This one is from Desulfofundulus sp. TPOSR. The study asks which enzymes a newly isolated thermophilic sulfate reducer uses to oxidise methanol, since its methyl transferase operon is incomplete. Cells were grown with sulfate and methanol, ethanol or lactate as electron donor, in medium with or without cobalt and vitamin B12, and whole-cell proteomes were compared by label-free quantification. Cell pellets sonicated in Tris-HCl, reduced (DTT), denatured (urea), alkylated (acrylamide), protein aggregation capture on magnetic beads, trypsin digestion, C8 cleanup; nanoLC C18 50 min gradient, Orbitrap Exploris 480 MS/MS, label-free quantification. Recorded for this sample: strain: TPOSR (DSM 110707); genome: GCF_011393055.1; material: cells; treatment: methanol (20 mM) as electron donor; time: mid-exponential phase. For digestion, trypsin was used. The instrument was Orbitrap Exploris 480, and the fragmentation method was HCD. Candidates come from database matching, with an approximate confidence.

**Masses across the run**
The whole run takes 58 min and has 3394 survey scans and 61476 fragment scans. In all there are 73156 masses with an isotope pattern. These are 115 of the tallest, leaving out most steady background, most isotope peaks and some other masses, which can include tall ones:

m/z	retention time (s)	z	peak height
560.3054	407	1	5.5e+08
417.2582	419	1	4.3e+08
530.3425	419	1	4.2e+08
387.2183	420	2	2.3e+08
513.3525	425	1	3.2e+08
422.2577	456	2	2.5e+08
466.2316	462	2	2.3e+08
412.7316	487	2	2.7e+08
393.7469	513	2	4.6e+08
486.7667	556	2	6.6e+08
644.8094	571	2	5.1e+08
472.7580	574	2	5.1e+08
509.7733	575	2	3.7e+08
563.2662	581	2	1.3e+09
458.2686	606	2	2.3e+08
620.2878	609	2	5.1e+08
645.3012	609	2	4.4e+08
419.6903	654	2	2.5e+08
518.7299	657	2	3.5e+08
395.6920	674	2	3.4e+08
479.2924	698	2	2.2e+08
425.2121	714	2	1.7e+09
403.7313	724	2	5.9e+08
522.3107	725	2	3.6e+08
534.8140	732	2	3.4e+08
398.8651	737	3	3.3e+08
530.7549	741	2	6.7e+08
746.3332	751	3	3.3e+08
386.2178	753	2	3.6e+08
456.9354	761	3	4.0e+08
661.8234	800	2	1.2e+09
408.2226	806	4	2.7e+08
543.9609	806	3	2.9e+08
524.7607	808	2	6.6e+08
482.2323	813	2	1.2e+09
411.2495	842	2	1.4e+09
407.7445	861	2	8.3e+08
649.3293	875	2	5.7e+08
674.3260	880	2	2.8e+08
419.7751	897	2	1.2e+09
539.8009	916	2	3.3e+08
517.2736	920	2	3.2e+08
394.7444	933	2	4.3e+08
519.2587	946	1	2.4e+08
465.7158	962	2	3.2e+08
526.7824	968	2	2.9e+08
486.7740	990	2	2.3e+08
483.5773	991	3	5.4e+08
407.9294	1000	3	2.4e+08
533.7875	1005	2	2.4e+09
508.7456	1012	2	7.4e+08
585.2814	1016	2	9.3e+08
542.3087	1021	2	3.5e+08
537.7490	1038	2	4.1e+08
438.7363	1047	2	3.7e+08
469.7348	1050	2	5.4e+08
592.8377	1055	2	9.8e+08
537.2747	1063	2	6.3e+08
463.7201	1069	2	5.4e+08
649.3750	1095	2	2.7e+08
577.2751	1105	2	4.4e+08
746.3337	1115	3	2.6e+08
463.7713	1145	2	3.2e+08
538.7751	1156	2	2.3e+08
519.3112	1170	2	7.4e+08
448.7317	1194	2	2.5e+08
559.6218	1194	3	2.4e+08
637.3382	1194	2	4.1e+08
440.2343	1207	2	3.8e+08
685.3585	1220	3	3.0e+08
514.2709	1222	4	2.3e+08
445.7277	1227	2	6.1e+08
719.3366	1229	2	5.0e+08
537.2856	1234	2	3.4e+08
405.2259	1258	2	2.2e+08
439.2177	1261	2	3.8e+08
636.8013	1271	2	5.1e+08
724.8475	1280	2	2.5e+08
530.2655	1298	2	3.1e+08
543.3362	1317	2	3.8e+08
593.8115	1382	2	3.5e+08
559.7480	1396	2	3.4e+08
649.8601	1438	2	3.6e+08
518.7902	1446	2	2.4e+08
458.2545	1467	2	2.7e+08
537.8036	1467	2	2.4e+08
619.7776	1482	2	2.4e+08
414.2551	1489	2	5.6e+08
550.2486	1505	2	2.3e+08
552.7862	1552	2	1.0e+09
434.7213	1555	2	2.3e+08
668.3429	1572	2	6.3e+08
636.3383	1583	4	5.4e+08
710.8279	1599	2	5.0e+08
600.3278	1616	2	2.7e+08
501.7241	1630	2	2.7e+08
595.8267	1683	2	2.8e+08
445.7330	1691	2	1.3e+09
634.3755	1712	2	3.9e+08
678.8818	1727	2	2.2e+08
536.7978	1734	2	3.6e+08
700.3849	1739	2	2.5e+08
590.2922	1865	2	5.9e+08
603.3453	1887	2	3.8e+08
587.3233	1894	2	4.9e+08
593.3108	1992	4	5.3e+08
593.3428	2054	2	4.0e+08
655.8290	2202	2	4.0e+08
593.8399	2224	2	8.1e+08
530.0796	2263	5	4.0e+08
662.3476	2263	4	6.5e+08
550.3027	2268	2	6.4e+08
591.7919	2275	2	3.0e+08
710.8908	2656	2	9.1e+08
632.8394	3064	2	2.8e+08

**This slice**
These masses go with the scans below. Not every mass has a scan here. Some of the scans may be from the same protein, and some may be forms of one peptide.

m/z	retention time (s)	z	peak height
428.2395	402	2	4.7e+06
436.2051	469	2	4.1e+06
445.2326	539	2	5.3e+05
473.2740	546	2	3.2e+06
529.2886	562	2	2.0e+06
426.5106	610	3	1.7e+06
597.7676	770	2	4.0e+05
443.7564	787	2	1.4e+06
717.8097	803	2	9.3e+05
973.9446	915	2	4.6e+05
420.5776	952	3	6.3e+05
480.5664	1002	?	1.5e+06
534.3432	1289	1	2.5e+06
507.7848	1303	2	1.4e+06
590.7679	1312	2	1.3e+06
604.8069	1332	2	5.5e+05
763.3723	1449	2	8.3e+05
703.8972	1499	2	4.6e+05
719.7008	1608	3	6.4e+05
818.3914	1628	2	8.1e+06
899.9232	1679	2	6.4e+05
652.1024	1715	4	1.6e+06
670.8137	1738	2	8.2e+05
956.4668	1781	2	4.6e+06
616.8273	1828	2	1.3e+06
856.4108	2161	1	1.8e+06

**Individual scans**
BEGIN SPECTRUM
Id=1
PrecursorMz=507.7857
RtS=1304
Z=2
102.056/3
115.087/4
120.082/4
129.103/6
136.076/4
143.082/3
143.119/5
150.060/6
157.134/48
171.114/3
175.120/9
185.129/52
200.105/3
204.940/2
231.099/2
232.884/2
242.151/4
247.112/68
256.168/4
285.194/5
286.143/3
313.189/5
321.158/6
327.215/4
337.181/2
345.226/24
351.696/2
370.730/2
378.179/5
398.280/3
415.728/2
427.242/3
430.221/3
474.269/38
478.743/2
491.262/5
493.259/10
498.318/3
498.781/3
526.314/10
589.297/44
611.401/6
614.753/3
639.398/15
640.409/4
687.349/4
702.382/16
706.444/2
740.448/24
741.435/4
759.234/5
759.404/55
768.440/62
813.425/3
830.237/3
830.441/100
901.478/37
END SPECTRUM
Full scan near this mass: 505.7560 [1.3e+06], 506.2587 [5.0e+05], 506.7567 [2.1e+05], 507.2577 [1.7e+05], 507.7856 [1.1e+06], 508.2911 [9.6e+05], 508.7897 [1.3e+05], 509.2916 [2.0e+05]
Peak annotations:
- 175.120: y1 +R
- 474.269: y4 +GIE
- 589.297: y5 +D
- 702.382: y6 +L
- 351.696: y6++
- 759.404: y7 +G
- 830.441: y8 +A
- 415.728: y8++
- 901.478: y9 +A
- 185.129: b2 +LA
- 256.168: b3 +A
- 313.189: b4 +G
- 157.134: a2
- 285.194: a4
- 498.781: parent-H2O++
- 115.087: int(AA-CO)
- 143.082: int(AA)
- 143.119: int(GL-CO)
- 171.114: int(GL)
- 200.105: int(AAG)
- 242.151: int(AGL)
- 286.143: int(GLD)
- 102.056: imm. E
Ranked matches:
- LAAGLDGIER, 0.99

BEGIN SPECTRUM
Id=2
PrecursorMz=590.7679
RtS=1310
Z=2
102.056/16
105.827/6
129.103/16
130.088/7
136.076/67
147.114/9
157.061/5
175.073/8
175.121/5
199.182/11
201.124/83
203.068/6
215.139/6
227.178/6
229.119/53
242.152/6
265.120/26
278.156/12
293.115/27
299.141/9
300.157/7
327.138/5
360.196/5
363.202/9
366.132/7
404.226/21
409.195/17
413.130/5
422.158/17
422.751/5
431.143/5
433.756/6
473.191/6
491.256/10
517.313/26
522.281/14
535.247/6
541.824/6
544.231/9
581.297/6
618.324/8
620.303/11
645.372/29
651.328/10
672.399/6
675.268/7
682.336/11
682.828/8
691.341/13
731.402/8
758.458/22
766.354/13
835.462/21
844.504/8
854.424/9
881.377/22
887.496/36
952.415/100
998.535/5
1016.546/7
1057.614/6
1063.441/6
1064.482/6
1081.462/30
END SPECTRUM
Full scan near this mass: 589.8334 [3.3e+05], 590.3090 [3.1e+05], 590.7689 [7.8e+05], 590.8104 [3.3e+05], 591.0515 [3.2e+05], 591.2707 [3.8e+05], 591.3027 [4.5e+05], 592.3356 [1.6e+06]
Peak annotations:
- 147.114: y1 +K
- 278.156: y2 +M
- 409.195: y3 +M
- 522.281: y4 +L
- 651.328: y5 +E
- 766.354: y6 +D
- 881.377: y7 +D
- 952.415: y8 +A
- 1081.462: y9 +E
- 229.119: b2 +VE
- 300.157: b3 +A
- 129.103: y1-H2O
- 130.088: y1-NH3
- 1063.441: y9-H2O
- 201.124: a2
- 431.143: int(EADD)
- 473.191: int(DDEL)
- 102.056: imm. E
Ranked matches:
- VEADDELMMK, 0.99

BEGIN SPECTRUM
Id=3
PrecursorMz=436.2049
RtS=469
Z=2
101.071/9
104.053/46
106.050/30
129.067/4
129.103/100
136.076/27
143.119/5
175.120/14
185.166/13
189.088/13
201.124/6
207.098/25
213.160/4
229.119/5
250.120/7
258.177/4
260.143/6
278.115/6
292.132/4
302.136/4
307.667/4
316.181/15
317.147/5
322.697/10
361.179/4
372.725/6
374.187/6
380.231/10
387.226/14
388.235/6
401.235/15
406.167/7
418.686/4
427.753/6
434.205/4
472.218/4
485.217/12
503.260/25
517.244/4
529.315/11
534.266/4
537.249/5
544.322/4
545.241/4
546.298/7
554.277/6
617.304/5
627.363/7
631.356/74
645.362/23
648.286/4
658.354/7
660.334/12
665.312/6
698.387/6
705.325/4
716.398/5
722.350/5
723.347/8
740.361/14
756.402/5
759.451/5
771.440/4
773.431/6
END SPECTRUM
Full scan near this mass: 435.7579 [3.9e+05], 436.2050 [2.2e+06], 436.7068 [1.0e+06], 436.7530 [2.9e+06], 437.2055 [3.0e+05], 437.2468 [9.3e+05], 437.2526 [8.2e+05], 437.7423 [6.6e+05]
Peak annotations:
- 106.050: y1 +S
- 207.098: y2 +T
- 740.361: y6
- 260.143: b2 +MK
- 374.187: b3 +N
- 537.249: b4 +Y
- 665.312: b5 +Q
- 189.088: y2-H2O
- 317.147: y3-H2O
- 722.350: y6-H2O
- 648.286: b5-NH3
- 534.266: int(KNYQ)
- 101.071: imm. Q
- 104.053: imm. M
- 136.076: imm. Y
Ranked matches:
- MKNYQTS, 0.99

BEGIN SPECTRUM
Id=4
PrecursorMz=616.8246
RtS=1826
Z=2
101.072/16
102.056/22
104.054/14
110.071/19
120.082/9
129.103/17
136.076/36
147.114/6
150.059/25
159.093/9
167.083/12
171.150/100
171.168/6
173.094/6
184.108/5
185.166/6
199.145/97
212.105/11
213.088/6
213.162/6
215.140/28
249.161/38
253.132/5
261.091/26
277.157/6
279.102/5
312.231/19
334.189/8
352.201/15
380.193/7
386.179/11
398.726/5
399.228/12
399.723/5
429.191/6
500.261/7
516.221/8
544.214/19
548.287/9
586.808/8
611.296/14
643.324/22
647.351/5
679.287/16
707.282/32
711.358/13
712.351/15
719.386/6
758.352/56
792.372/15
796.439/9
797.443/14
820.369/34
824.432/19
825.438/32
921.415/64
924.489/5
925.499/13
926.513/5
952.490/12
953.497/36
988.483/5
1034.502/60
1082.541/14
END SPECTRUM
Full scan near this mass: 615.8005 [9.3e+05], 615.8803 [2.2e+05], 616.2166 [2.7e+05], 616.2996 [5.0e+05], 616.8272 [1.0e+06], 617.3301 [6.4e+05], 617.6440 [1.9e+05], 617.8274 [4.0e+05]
Peak annotations:
- 215.140: y2 +PV
- 352.201: y3 +H
- 643.324: y6 +GSF
- 758.352: y7 +D
- 921.415: y8 +Y
- 1034.502: y9 +L
- 199.145: b2 +VV
- 312.231: b3 +L
- 647.351: b6 +YDG
- 334.189: y3-H2O
- 171.150: a2
- 185.166: int(VL-CO)
- 213.162: int(VL)
- 249.161: int(LY-CO)
- 277.157: int(LY)
- 429.191: int(GSFH)
- 110.071: imm. H
- 120.082: imm. F
- 136.076: imm. Y
Ranked matches:
- VVLYDGSFHPV, 0.99

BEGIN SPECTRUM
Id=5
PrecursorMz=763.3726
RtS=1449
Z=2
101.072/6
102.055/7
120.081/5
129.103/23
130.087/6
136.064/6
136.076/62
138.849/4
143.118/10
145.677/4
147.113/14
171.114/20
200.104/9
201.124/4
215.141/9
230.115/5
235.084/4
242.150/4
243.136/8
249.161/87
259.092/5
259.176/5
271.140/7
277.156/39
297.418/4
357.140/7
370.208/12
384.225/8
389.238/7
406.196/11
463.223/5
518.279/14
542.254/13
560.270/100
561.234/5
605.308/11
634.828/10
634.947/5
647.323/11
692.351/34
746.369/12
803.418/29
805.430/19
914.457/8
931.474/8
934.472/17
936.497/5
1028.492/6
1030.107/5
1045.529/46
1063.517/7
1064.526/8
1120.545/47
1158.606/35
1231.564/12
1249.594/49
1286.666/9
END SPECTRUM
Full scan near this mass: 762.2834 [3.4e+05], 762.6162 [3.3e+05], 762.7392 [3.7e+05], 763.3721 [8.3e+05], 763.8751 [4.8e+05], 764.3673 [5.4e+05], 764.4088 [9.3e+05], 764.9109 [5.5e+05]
Peak annotations:
- 147.113: y1 +K
- 389.238: y3 +EI
- 518.279: y4 +E
- 605.308: y5 +S
- 692.351: y6 +S
- 805.430: y7 +L
- 934.472: y8 +E
- 1063.517: y9 +E
- 1120.545: y10 +G
- 1249.594: y11 +E
- 277.156: b2 +YL
- 406.196: b3 +E
- 463.223: b4 +G
- 129.103: y1-H2O
- 130.087: y1-NH3
- 1231.564: y11-H2O
- 249.161: a2
- 201.124: int(LS)
- 215.141: int(LE-CO)
- 243.136: int(LE)
- 259.092: int(EE)
- 102.055: imm. E
- 136.076: imm. Y
- 1064.526: y9 isotope
Ranked matches:
- YLEGEELSSEEIK, 0.99

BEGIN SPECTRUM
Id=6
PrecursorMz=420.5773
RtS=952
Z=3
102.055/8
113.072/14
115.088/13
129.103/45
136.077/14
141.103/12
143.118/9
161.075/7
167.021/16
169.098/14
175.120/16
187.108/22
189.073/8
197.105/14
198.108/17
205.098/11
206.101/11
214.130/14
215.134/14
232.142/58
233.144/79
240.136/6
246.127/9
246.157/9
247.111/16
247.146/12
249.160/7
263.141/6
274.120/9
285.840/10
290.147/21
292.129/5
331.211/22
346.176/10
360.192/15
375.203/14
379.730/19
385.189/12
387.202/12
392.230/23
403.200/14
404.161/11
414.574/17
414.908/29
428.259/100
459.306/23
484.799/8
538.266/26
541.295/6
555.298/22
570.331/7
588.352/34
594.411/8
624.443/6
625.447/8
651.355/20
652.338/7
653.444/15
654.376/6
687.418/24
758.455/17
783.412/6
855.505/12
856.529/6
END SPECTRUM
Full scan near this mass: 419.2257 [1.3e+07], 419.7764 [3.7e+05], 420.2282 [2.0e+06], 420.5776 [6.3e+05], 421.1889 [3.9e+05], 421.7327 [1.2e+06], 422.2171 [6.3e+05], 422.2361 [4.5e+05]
Peak annotations:
- 175.120: y1 +R
- 331.211: y3 +GV
- 459.306: y4 +K
- 588.352: y5 +E
- 687.418: y6 +V
- 758.455: y7 +A
- 379.730: y7++
- 855.505: y8 +P
- 428.259: y8++
- 285.840: y8+++
- 484.799: y9++ +I
- 292.129: b2 +QY
- 570.331: y5-H2O
- 274.120: b2-H2O
- 387.202: b3-H2O
- 555.298: b5-H2O
- 783.412: b7-H2O
- 414.574: parent-H2O+++
- 102.055: imm. E
- 136.077: imm. Y
Ranked matches:
- QYIPAVEKGVR, 0.98

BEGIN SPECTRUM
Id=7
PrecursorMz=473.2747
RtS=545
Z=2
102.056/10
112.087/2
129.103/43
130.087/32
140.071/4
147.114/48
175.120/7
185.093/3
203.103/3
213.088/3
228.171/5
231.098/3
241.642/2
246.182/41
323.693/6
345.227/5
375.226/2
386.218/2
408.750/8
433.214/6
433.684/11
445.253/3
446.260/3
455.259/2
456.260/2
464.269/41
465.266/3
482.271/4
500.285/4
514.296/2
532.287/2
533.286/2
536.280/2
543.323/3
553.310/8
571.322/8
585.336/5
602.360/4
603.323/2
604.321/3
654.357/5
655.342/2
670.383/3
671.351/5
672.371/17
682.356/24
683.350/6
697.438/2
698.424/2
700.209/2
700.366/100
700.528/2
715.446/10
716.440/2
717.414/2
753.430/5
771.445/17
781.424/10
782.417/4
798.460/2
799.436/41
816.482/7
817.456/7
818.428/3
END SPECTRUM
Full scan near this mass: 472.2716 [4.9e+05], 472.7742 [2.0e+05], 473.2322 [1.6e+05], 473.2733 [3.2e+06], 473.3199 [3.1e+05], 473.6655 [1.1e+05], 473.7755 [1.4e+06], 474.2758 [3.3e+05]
Peak annotations:
- 147.114: y1 +K
- 246.182: y2 +V
- 375.226: y3 +E
- 446.260: y4 +A
- 602.360: y5 +R
- 715.446: y6 +I
- 408.750: y7++ +T
- 231.098: b2 +ET
- 500.285: b4 +IR
- 571.322: b5 +A
- 700.366: b6 +E
- 799.436: b7 +V
- 129.103: y1-H2O
- 130.087: y1-NH3
- 228.171: y2-H2O
- 585.336: y5-NH3
- 697.438: y6-H2O
- 698.424: y6-NH3
- 213.088: b2-H2O
- 482.271: b4-H2O
- 241.642: b4-H2O++
- 553.310: b5-H2O
- 682.356: b6-H2O
- 781.424: b7-H2O
- 782.417: b7-NH3
- 102.056: a1
- 203.103: a2
- 672.371: a6
- 464.269: parent-H2O++
- 456.260: int(RAEV)
- 112.087: imm. R-NH3
Ranked matches:
- ETIRAEVK, 0.99

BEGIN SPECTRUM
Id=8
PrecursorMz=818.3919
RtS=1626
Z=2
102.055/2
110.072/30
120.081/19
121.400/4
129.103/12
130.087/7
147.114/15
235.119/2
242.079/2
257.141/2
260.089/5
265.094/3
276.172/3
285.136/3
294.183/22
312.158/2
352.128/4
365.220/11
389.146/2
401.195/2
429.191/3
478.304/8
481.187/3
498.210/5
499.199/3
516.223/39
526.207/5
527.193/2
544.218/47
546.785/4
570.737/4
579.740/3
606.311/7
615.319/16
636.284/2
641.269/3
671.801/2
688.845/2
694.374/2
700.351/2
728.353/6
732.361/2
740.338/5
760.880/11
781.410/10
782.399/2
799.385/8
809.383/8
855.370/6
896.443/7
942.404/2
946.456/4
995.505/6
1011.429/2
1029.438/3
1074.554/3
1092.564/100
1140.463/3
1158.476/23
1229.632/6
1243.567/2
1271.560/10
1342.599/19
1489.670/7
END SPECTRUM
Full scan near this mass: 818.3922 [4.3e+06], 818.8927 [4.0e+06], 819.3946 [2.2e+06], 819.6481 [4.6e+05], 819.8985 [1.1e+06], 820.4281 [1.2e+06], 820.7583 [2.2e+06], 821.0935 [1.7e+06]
Peak annotations:
- 147.114: y1 +K
- 294.183: y2 +F
- 365.220: y3 +A
- 478.304: y4 +L
- 694.374: y6 +SE
- 781.410: y7 +S
- 896.443: y8 +D
- 995.505: y9 +V
- 1092.564: y10 +P
- 546.785: y10++
- 1229.632: y11 +H
- 615.319: y11++
- 688.845: y12++ +F
- 732.361: y13++ +S
- 760.880: y14++ +G
- 260.089: b3 +DGS
- 544.218: b5 +FH
- 641.269: b6 +P
- 740.338: b7 +V
- 855.370: b8 +D
- 942.404: b9 +S
- 1029.438: b10 +S
- 1158.476: b11 +E
- 579.740: b11++
- 1271.560: b12 +L
- 636.284: b12++
- 1342.599: b13 +A
- 671.801: b13++
- 1489.670: b14 +F
- 129.103: y1-H2O
- 130.087: y1-NH3
- 276.172: y2-H2O
- 1074.554: y10-H2O
- 606.311: y11-H2O++
- 242.079: b3-H2O
- 389.146: b4-H2O
- 526.207: b5-H2O
- 1011.429: b10-H2O
- 1140.463: b11-H2O
- 570.737: b11-H2O++
- 516.223: a5
- 1243.567: a12
- 809.383: parent-H2O++
- 235.119: int(HP)
- 257.141: int(FH-CO)
- 285.136: int(FH)
- 312.158: int(PVD)
- 429.191: int(GSFH)
- 102.055: imm. E
- 110.072: imm. H
- 120.081: imm. F
Ranked matches:
- DGSFHPVDSSELAFK, 0.99

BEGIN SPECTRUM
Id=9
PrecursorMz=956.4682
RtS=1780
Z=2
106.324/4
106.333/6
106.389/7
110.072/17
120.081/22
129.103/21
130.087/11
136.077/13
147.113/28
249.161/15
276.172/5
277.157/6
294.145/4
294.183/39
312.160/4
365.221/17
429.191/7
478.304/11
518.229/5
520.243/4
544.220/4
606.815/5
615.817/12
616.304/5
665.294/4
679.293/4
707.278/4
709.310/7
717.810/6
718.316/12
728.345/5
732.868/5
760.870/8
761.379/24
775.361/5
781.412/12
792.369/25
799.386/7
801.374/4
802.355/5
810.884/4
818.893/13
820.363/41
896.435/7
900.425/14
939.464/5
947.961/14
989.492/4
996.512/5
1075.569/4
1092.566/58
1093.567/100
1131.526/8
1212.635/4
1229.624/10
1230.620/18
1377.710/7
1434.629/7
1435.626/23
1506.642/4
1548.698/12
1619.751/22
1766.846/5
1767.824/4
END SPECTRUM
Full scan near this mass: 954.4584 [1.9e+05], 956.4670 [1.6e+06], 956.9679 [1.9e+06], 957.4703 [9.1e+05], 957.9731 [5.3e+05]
Relative to scan 8, this peptide measures about 276.15 Da heavier. Recurring here: scan 8's y2, y3, y4, y7, y8, y10, y11 and y14++. Moved by the same mass, divided by the ion's charge: scan 8's b5 to 820.363 (b7 here), b8 to 1131.526 (b10 here), b11 to 1434.629 (b13 here), b11++ to 717.810 (b13++ here).
Peak annotations:
- 147.113: y1 +K
- 294.183: y2 +F
- 365.221: y3 +A
- 478.304: y4 +L
- 781.412: y7 +SSE
- 896.435: y8 +D
- 1092.566: y10 +PV
- 1229.624: y11 +H
- 760.870: y14++ +GSF
- 277.157: b2 +LY
- 820.363: b7
- 1131.526: b10 +PVD
- 1434.629: b13 +SSE
- 717.810: b13++
- 129.103: y1-H2O
- 130.087: y1-NH3
- 276.172: y2-H2O
- 518.229: b5-H2O
- 665.294: b6-H2O
- 802.355: b7-H2O
- 249.161: a2
- 792.369: a7
- 947.961: parent-NH3++
- 312.160: int(PVD)
- 429.191: int(GSFH)
- 110.072: imm. H
- 120.081: imm. F
- 136.077: imm. Y
Ranked matches:
- LYDGSFHPVDSSELAFK, 0.99

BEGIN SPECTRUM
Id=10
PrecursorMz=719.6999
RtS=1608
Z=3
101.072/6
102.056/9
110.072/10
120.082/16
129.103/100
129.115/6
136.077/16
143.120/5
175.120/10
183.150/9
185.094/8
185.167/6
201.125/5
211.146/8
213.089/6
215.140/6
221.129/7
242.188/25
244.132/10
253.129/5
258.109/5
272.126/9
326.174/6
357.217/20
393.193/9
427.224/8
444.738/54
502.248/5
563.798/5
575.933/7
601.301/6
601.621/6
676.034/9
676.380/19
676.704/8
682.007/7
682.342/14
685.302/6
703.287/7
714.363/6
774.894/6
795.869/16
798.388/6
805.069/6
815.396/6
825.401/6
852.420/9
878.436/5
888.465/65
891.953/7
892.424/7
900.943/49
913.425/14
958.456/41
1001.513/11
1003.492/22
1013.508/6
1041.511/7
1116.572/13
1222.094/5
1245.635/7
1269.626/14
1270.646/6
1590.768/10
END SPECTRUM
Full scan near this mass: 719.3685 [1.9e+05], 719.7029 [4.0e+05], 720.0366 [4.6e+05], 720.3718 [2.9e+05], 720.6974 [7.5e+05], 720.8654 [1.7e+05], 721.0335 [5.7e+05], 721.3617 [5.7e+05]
Peak annotations:
- 175.120: y1 +R
- 676.380: y5
- 888.465: y7 +PD
- 444.738: y7++
- 1003.492: y8 +D
- 502.248: y8++
- 1116.572: y9 +L
- 1245.635: y10 +E
- 795.869: y13++ +TDE
- 852.420: y14++ +I
- 900.943: y15++ +P
- 958.456: y16++ +D
- 682.007: y17+++ +K
- 242.188: b2 +LK
- 357.217: b3 +D
- 1041.511: b9
- 1269.626: b11 +LD
- 892.424: y15-NH3++
- 1013.508: y17-H2O++
- 183.150: int(PI-CO)
- 185.094: int(DP-CO)
- 211.146: int(PI)
- 213.089: int(DP)
- 215.140: int(IT)
- 244.132: int(KD)
- 326.174: int(DPI)
- 427.224: int(DPIT)
- 102.056: imm. E
- 129.115: imm. R
- 682.342: y17+++ isotope
Ranked matches:
- LKDPITDEELDPDEKLMR, 0.99

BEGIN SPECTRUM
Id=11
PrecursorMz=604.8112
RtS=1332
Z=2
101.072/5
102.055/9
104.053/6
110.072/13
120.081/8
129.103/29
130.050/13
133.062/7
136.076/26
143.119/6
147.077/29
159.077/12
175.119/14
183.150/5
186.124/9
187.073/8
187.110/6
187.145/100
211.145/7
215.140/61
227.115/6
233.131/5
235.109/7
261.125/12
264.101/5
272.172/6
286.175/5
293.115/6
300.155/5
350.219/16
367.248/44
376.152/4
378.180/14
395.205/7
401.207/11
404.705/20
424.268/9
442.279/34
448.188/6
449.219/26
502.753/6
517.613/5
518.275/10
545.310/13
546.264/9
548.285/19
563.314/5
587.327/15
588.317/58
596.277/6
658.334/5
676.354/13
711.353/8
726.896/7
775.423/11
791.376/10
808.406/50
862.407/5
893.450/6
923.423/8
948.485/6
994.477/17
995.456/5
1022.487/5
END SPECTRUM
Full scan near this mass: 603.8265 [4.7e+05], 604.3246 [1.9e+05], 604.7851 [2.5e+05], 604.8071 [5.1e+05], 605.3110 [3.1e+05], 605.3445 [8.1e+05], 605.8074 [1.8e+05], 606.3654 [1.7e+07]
Peak annotations:
- 133.062: y1 +N
- 264.101: y2 +M
- 449.219: y4 +GK
- 548.285: y5 +V
- 711.353: y6 +Y
- 808.406: y7 +P
- 404.705: y7++
- 923.423: y8 +D
- 994.477: y9 +A
- 215.140: b2 +TL
- 286.175: b3 +A
- 401.207: b4 +D
- 791.376: y7-NH3
- 187.145: a2
- 159.077: int(AD-CO)
- 186.124: int(GK)
- 187.073: int(AD)
- 233.131: int(PY-CO)
- 261.125: int(PY)
- 300.155: int(LAD)
- 376.152: int(DPY)
- 545.310: int(PYVGK)
- 676.354: int(PYVGKM)
- 104.053: imm. M
- 136.076: imm. Y
Ranked matches:
- TLADPYVGKMN, 0.90

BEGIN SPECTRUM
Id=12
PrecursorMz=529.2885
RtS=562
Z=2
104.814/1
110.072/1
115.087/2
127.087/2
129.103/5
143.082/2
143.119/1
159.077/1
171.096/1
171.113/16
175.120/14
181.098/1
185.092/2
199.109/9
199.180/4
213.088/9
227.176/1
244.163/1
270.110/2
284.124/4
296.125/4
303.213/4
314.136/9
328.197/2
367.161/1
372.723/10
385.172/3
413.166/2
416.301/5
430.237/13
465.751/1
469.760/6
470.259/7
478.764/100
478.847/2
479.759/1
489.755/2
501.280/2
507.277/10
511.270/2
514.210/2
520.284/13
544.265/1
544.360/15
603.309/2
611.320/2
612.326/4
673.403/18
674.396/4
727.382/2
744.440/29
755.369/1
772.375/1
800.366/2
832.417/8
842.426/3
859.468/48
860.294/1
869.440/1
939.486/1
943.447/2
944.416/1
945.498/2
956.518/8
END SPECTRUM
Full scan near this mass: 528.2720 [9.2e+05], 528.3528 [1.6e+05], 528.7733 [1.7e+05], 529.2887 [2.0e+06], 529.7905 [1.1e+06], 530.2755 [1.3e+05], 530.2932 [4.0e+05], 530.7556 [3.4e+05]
Peak annotations:
- 175.120: y1 +R
- 303.213: y2 +K
- 416.301: y3 +L
- 544.360: y4 +Q
- 673.403: y5 +E
- 744.440: y6 +A
- 372.723: y6++
- 859.468: y7 +D
- 430.237: y7++
- 956.518: y8 +P
- 478.764: y8++
- 199.109: b2 +TP
- 314.136: b3 +D
- 385.172: b4 +A
- 328.197: y5-H2O++
- 939.486: y8-NH3
- 469.760: y8-H2O++
- 181.098: b2-H2O
- 296.125: b3-H2O
- 367.161: b4-H2O
- 171.113: a2
- 520.284: parent-H2O++
- 185.092: int(PD-CO)
- 213.088: int(PD)
- 284.124: int(PDA)
- 413.166: int(PDAE)
- 470.259: y8-H2O++ isotope
Ranked matches:
- TPDAEQLKR, 0.99

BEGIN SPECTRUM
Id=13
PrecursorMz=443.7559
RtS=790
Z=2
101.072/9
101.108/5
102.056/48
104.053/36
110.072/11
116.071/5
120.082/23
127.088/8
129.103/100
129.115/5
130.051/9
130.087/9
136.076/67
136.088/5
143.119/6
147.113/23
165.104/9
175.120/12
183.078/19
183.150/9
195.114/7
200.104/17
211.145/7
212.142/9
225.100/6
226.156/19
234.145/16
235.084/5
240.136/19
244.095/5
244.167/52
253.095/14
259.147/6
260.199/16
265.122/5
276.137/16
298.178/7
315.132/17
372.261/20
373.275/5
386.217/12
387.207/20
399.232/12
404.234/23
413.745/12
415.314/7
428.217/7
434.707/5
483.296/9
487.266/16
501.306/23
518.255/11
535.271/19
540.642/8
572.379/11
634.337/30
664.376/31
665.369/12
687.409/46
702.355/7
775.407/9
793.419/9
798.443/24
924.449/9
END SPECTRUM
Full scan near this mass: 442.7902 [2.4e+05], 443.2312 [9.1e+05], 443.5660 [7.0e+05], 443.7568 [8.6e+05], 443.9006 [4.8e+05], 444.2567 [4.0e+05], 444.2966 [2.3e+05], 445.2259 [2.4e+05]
Peak annotations:
- 147.113: y1 +K
- 260.199: y2 +L
- 572.379: y5 +QAI
- 687.409: y6 +D
- 200.104: b2 +AQ
- 315.132: b3 +D
- 129.103: y1-H2O
- 130.087: y1-NH3
- 798.443: y7-NH3
- 399.232: y7-H2O++
- 183.078: b2-NH3
- 101.072: imm. Q
- 101.108: imm. K
Ranked matches:
- AQDQAILK, 0.98

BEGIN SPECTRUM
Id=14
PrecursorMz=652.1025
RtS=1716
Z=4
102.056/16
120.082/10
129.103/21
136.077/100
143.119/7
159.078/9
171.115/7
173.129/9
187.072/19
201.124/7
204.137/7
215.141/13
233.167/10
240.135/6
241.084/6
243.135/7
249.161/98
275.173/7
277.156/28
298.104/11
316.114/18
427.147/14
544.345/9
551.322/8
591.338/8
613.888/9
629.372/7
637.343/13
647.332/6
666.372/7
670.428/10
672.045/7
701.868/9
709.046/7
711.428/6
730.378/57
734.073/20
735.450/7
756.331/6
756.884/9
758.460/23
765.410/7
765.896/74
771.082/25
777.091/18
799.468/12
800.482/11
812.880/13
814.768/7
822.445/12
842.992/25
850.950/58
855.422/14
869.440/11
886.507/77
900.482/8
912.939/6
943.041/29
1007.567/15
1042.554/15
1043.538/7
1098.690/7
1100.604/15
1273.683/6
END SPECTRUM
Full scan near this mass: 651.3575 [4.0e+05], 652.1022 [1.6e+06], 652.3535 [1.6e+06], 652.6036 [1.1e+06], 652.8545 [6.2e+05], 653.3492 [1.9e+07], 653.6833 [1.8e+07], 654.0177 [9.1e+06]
Peak annotations:
- 204.137: y2 +GK
- 275.173: y3 +A
- 544.345: y6 +GVI
- 1098.690: y11
- 613.888: y12++ +K
- 670.428: y13++ +I
- 799.468: y15++ +EE
- 842.992: y16++ +S
- 886.507: y17++ +S
- 591.338: y17+++
- 943.041: y18++ +L
- 1007.567: y19++ +E
- 672.045: y19+++
- 1100.604: y21++ +GE
- 734.073: y21+++
- 777.091: y22+++ +E
- 814.768: y23+++ +L
- 277.156: b2 +YL
- 129.103: y1-H2O
- 249.161: a2
- 143.119: int(GL-CO)
- 159.078: int(EG-CO)
- 171.115: int(GL)
- 173.129: int(LS-CO)
- 187.072: int(EG)
- 201.124: int(LS)
- 215.141: int(LE-CO)
- 243.135: int(LE)
- 298.104: int(EGE-H2O)
- 316.114: int(EGE)
- 102.056: imm. E
- 136.077: imm. Y
Ranked matches:
- YLEGEELSSEEIKQGLQKGVIAGK, 0.99

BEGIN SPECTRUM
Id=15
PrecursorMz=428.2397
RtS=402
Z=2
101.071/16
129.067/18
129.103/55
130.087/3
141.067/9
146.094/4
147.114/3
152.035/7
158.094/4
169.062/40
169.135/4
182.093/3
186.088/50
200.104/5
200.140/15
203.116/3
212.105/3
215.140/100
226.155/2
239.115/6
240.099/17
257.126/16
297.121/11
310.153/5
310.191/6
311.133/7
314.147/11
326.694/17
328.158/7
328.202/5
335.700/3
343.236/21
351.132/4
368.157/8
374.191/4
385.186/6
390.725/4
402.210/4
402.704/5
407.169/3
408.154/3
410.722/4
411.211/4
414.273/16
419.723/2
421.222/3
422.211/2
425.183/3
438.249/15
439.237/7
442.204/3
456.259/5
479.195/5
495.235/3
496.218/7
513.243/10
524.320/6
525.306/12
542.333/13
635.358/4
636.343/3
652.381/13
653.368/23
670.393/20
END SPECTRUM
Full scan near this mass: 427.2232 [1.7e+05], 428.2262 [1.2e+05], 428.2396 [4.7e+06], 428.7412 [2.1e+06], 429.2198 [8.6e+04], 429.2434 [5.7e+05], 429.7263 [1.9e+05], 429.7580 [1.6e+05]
Peak annotations:
- 215.140: y2 +PV
- 343.236: y3 +K
- 414.273: y4 +A
- 542.333: y5 +Q
- 670.393: y6 +Q
- 335.700: y6++
- 186.088: b2 +GQ
- 314.147: b3 +Q
- 442.204: b4 +Q
- 513.243: b5 +A
- 525.306: y5-NH3
- 653.368: y6-NH3
- 169.062: b2-NH3
- 297.121: b3-NH3
- 425.183: b4-NH3
- 495.235: b5-H2O
- 496.218: b5-NH3
- 158.094: a2
- 419.723: parent-NH3++
- 200.104: int(QA)
- 200.140: int(AK)
- 226.155: int(KP)
- 257.126: int(QQ)
- 328.202: int(QAK)
- 385.186: int(QQQ)
- 456.259: int(QQAK)
- 101.071: imm. Q
Ranked matches:
- GQQQAKPV, 0.99

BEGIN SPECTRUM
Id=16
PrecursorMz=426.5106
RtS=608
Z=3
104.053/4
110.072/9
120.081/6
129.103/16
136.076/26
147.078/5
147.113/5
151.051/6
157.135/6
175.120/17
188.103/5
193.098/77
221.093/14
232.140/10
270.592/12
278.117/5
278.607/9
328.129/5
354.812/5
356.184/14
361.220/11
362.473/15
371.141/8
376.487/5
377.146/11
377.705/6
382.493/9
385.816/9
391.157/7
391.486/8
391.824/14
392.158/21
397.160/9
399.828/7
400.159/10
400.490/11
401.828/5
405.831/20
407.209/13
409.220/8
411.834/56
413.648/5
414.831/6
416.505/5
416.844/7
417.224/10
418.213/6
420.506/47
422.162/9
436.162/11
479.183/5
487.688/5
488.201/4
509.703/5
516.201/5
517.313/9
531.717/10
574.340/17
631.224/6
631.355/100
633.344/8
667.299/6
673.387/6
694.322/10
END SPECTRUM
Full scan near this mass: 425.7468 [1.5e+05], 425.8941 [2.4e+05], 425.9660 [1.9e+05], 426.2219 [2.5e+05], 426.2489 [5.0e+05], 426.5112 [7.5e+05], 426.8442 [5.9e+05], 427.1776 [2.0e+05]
Peak annotations: none made
Ranked matches: not identified

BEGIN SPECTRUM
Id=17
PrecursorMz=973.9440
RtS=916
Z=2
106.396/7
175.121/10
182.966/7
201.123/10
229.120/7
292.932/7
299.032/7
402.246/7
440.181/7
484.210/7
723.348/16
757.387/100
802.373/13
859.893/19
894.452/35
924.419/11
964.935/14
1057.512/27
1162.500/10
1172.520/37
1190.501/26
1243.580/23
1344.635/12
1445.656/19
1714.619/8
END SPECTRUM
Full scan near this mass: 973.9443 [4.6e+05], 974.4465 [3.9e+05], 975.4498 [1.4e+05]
Peak annotations:
- 175.121: y1 +R
- 402.246: y3 +IN
- 757.387: y6 +PEE
- 894.452: y7 +H
- 1057.512: y8 +Y
- 1172.520: y9 +D
- 1243.580: y10 +A
- 1344.635: y11 +T
- 1445.656: y12 +T
- 723.348: y12++
- 802.373: y14++ +GT
- 859.893: y15++ +D
- 924.419: y16++ +E
- 229.120: b2 +VE
- 1190.501: b11
- 484.210: b5-H2O
- 201.123: a2
- 964.935: parent-H2O++
Ranked matches:
- VEDGTTTADYHPEEINR, 0.99

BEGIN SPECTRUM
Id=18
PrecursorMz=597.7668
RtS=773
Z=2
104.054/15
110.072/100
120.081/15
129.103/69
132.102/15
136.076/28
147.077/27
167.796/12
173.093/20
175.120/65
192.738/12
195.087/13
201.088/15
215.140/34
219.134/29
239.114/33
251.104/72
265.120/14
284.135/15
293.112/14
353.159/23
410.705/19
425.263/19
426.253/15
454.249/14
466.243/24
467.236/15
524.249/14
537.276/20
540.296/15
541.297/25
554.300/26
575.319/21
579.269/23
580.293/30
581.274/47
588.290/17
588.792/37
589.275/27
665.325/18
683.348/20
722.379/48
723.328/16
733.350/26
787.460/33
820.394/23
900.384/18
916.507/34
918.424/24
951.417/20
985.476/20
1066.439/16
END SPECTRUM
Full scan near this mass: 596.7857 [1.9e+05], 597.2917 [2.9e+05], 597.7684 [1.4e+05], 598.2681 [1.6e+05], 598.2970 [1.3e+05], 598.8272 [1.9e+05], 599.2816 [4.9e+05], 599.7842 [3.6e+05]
Peak annotations: none made
Ranked matches: no reliable match

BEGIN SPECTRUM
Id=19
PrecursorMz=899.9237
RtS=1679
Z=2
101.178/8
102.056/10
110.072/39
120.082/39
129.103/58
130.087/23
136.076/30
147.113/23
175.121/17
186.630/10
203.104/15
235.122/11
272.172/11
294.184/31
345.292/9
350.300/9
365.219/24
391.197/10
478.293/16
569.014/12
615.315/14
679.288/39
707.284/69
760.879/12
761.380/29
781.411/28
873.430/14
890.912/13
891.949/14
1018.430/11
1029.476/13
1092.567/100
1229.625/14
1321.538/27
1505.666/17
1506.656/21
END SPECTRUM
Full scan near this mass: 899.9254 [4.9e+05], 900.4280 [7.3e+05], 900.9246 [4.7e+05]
Against scan 9, the neutral mass is about 113.09 Da lighter. Shared peaks include scan 9's y1, y2, y3, y7, y10, y11 and y14++. Moved by the same mass: scan 9's b7 to 707.284 (b6 here), b10 to 1018.430 (b9 here), b13 to 1321.538 (b12 here).
Peak annotations:
- 147.113: y1 +K
- 294.184: y2 +F
- 365.219: y3 +A
- 781.411: y7
- 1092.567: y10 +PVD
- 1229.625: y11 +H
- 615.315: y11++
- 760.879: y14++ +GSF
- 707.284: b6
- 1018.430: b9 +PVD
- 1321.538: b12 +SSE
- 1505.666: b14 +LA
- 129.103: y1-H2O
- 130.087: y1-NH3
- 679.288: a6
- 890.912: parent-H2O++
- 235.122: int(HP)
- 102.056: imm. E
- 110.072: imm. H
- 120.082: imm. F
- 136.076: imm. Y
Ranked matches:
- YDGSFHPVDSSELAFK, 0.99

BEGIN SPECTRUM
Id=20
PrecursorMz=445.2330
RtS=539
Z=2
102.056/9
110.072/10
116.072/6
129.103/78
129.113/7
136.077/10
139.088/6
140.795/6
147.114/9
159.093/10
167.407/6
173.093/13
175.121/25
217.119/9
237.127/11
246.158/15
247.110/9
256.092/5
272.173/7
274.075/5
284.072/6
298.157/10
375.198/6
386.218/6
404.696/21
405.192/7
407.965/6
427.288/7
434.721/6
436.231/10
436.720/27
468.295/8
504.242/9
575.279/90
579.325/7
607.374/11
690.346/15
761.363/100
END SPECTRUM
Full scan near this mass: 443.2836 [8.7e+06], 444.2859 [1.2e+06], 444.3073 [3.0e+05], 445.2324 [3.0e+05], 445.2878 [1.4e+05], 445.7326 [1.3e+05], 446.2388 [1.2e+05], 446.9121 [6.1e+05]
Peak annotations:
- 175.121: y1 +R
- 246.158: y2 +A
- 375.198: y3 +E
- 504.242: y4 +E
- 575.279: y5 +A
- 761.363: y6 +W
- 386.218: b3 +KWA
- 298.157: b2-NH3
- 436.231: parent-H2O++
- 436.720: parent-NH3++
- 102.056: imm. E
- 129.113: imm. R
- 159.093: imm. W
Ranked matches:
- KWAEEAR, 0.99

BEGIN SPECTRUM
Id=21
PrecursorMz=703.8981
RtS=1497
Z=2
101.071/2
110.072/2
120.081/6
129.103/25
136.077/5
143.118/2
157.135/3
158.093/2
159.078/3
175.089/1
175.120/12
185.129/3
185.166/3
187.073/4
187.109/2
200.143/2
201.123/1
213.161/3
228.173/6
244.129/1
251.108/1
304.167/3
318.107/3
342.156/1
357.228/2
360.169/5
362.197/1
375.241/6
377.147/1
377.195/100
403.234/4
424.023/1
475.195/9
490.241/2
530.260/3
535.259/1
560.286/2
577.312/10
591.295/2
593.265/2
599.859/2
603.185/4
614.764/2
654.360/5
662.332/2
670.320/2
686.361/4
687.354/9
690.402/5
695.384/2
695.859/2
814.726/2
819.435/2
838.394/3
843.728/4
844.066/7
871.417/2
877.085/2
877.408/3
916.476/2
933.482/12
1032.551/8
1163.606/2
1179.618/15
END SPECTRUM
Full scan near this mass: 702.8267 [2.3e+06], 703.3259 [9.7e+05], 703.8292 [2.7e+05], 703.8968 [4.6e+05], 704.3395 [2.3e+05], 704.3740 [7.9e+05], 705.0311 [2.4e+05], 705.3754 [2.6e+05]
Peak annotations:
- 175.120: y1 +R
- 577.312: y5
- 690.402: y6 +L
- 819.435: y7 +E
- 933.482: y8 +N
- 1032.551: y9 +V
- 1179.618: y10 +F
- 654.360: y11++ +K
- 228.173: b2 +VK
- 375.241: b3 +F
- 158.093: y1-NH3
- 560.286: y5-NH3
- 357.228: b3-H2O
- 695.384: parent-NH3++
- 120.081: imm. F
- 136.077: imm. Y
Ranked matches:
- VKFVNELPAYAR, 0.99

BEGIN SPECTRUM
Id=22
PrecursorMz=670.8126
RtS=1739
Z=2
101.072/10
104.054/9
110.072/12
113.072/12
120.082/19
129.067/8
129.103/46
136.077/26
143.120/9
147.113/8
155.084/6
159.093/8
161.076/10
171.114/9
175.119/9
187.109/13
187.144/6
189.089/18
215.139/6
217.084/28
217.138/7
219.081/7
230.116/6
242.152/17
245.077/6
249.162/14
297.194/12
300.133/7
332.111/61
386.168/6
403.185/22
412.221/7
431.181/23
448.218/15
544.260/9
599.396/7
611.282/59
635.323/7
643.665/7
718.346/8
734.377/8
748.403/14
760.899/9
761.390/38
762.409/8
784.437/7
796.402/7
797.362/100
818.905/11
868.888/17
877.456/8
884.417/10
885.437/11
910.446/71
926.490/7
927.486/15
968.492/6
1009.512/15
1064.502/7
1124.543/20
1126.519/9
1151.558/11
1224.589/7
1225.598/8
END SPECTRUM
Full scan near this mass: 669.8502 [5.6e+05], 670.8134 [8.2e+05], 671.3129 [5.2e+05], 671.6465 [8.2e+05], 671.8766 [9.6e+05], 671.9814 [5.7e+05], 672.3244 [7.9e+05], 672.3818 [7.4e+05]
Peak annotations:
- 175.119: y1 +R
- 448.218: y4 +SEG
- 611.282: y5 +Y
- 797.362: y6 +W
- 910.446: y7 +L
- 1009.512: y8 +V
- 1124.543: y9 +D
- 217.084: b2 +SE
- 332.111: b3 +D
- 431.181: b4 +V
- 544.260: b5 +L
- 189.089: a2
- 403.185: a4
- 245.077: int(ED)
- 136.077: imm. Y
- 159.093: imm. W
Ranked matches:
- SEDVLWYSEGR, 0.99

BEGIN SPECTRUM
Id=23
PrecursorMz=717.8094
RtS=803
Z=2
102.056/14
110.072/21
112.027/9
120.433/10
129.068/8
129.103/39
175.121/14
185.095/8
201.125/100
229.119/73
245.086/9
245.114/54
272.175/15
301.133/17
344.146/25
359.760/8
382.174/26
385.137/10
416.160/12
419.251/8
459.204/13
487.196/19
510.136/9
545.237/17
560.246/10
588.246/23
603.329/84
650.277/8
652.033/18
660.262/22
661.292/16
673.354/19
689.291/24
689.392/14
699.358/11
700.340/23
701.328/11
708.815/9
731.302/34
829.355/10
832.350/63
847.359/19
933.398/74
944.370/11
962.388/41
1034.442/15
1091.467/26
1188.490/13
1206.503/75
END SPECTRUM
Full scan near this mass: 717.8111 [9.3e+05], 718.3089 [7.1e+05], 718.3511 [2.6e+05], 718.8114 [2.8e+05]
Against scan 17, the neutral mass is about 512.27 Da lighter. Recurring here: scan 17's b2. Shifted by that mass: that scan's y6 to 245.114 (y2 here), y7 to 382.174 (y3 here), y8 to 545.237 (y4 here), y9 to 660.262 (y5 here), y10 to 731.302 (y6 here).
Peak annotations:
- 245.114: y2 +PE
- 382.174: y3 +H
- 545.237: y4 +Y
- 660.262: y5 +D
- 731.302: y6 +A
- 832.350: y7 +T
- 933.398: y8 +T
- 1034.442: y9 +T
- 1091.467: y10 +G
- 1206.503: y11 +D
- 229.119: b2 +VE
- 344.146: b3 +D
- 1188.490: y11-H2O
- 201.125: a2
- 301.133: int(YH)
- 416.160: int(DYH)
- 487.196: int(ADYH)
- 102.056: imm. E
- 110.072: imm. H
Ranked matches:
- VEDGTTTADYHPE, 0.99

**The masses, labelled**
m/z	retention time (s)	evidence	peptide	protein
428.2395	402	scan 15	GQQQAKPV	Elongation factor G (A0A1M6DGA6)
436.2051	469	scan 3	MKNYQTS	Elongation factor G (A0A1M6DGA6)
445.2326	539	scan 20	KWAEEAR	ATP-binding protein (A0A1M6E0A6)
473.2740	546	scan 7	ETIRAEVK	Elongation factor G (A0A1M6DGA6)
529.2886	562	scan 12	TPDAEQLKR	Putative serine protein kinase, PrkA (A0A1M6KYX5)
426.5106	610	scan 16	unknown	-
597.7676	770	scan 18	unknown	-
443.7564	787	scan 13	AQDQAILK	ATP-binding protein (A0A1M6E0A6)
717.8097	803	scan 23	VEDGTTTADYHPE	Elongation factor G (A0A1M6DGA6)
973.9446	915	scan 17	VEDGTTTADYHPEEINR	Elongation factor G (A0A1M6DGA6)
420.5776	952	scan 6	QYIPAVEKGVR	Elongation factor G (A0A1M6DGA6)
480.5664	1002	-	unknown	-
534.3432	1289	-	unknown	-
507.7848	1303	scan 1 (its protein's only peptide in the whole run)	LAAGLDGIER	Glutamine synthetase (A0A1M6JK57) (rests on one peptide)
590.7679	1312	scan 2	VEADDELMMK	Elongation factor G (A0A1M6DGA6)
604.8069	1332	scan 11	TLADPYVGKMN	Elongation factor G (A0A1M6DGA6)
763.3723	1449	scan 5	YLEGEELSSEEIK	Elongation factor G (A0A1M6DGA6)
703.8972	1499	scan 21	VKFVNELPAYAR	ATP-binding protein (A0A1M6E0A6)
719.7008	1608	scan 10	LKDPITDEELDPDEKLMR	Putative serine protein kinase, PrkA (A0A1M6KYX5)
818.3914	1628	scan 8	DGSFHPVDSSELAFK	Elongation factor G (A0A1M6DGA6)
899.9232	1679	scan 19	YDGSFHPVDSSELAFK	Elongation factor G (A0A1M6DGA6)
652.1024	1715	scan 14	YLEGEELSSEEIKQGLQKGVIAGK	Elongation factor G (A0A1M6DGA6)
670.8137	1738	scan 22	SEDVLWYSEGR	ATP-binding protein (A0A1M6E0A6)
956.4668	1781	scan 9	LYDGSFHPVDSSELAFK	Elongation factor G (A0A1M6DGA6)
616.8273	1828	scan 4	VVLYDGSFHPV	Elongation factor G (A0A1M6DGA6)
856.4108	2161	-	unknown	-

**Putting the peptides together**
- Scans 2, 3, 4, 5, 6, 7, 8, 9, 11, 14, 15, 17, 19 and 23: 14 peptides of Elongation factor G (SAMN02745219_00901, A0A1M6DGA6, Desulfofundulus thermosubterraneus). These scans cover residues 1-7, 42-58, 215-248, 292-302, 460-467, 511-521, 539-557 and 567-574 of its 673 residues.
- Scans 10 and 12: 2 peptides of Putative serine protein kinase, PrkA (SAMN02745219_03003, A0A1M6KYX5, Desulfofundulus thermosubterraneus). These scans cover residues 220-237 and 303-311 of its 343 residues.
- Scans 13, 20, 21 and 22: 4 peptides of ATP-binding protein (SAMN02745219_01082, A0A1M6E0A6, Desulfofundulus thermosubterraneus). These scans cover residues 286-292, 410-417, 640-650 and 882-893 of its 1134 residues.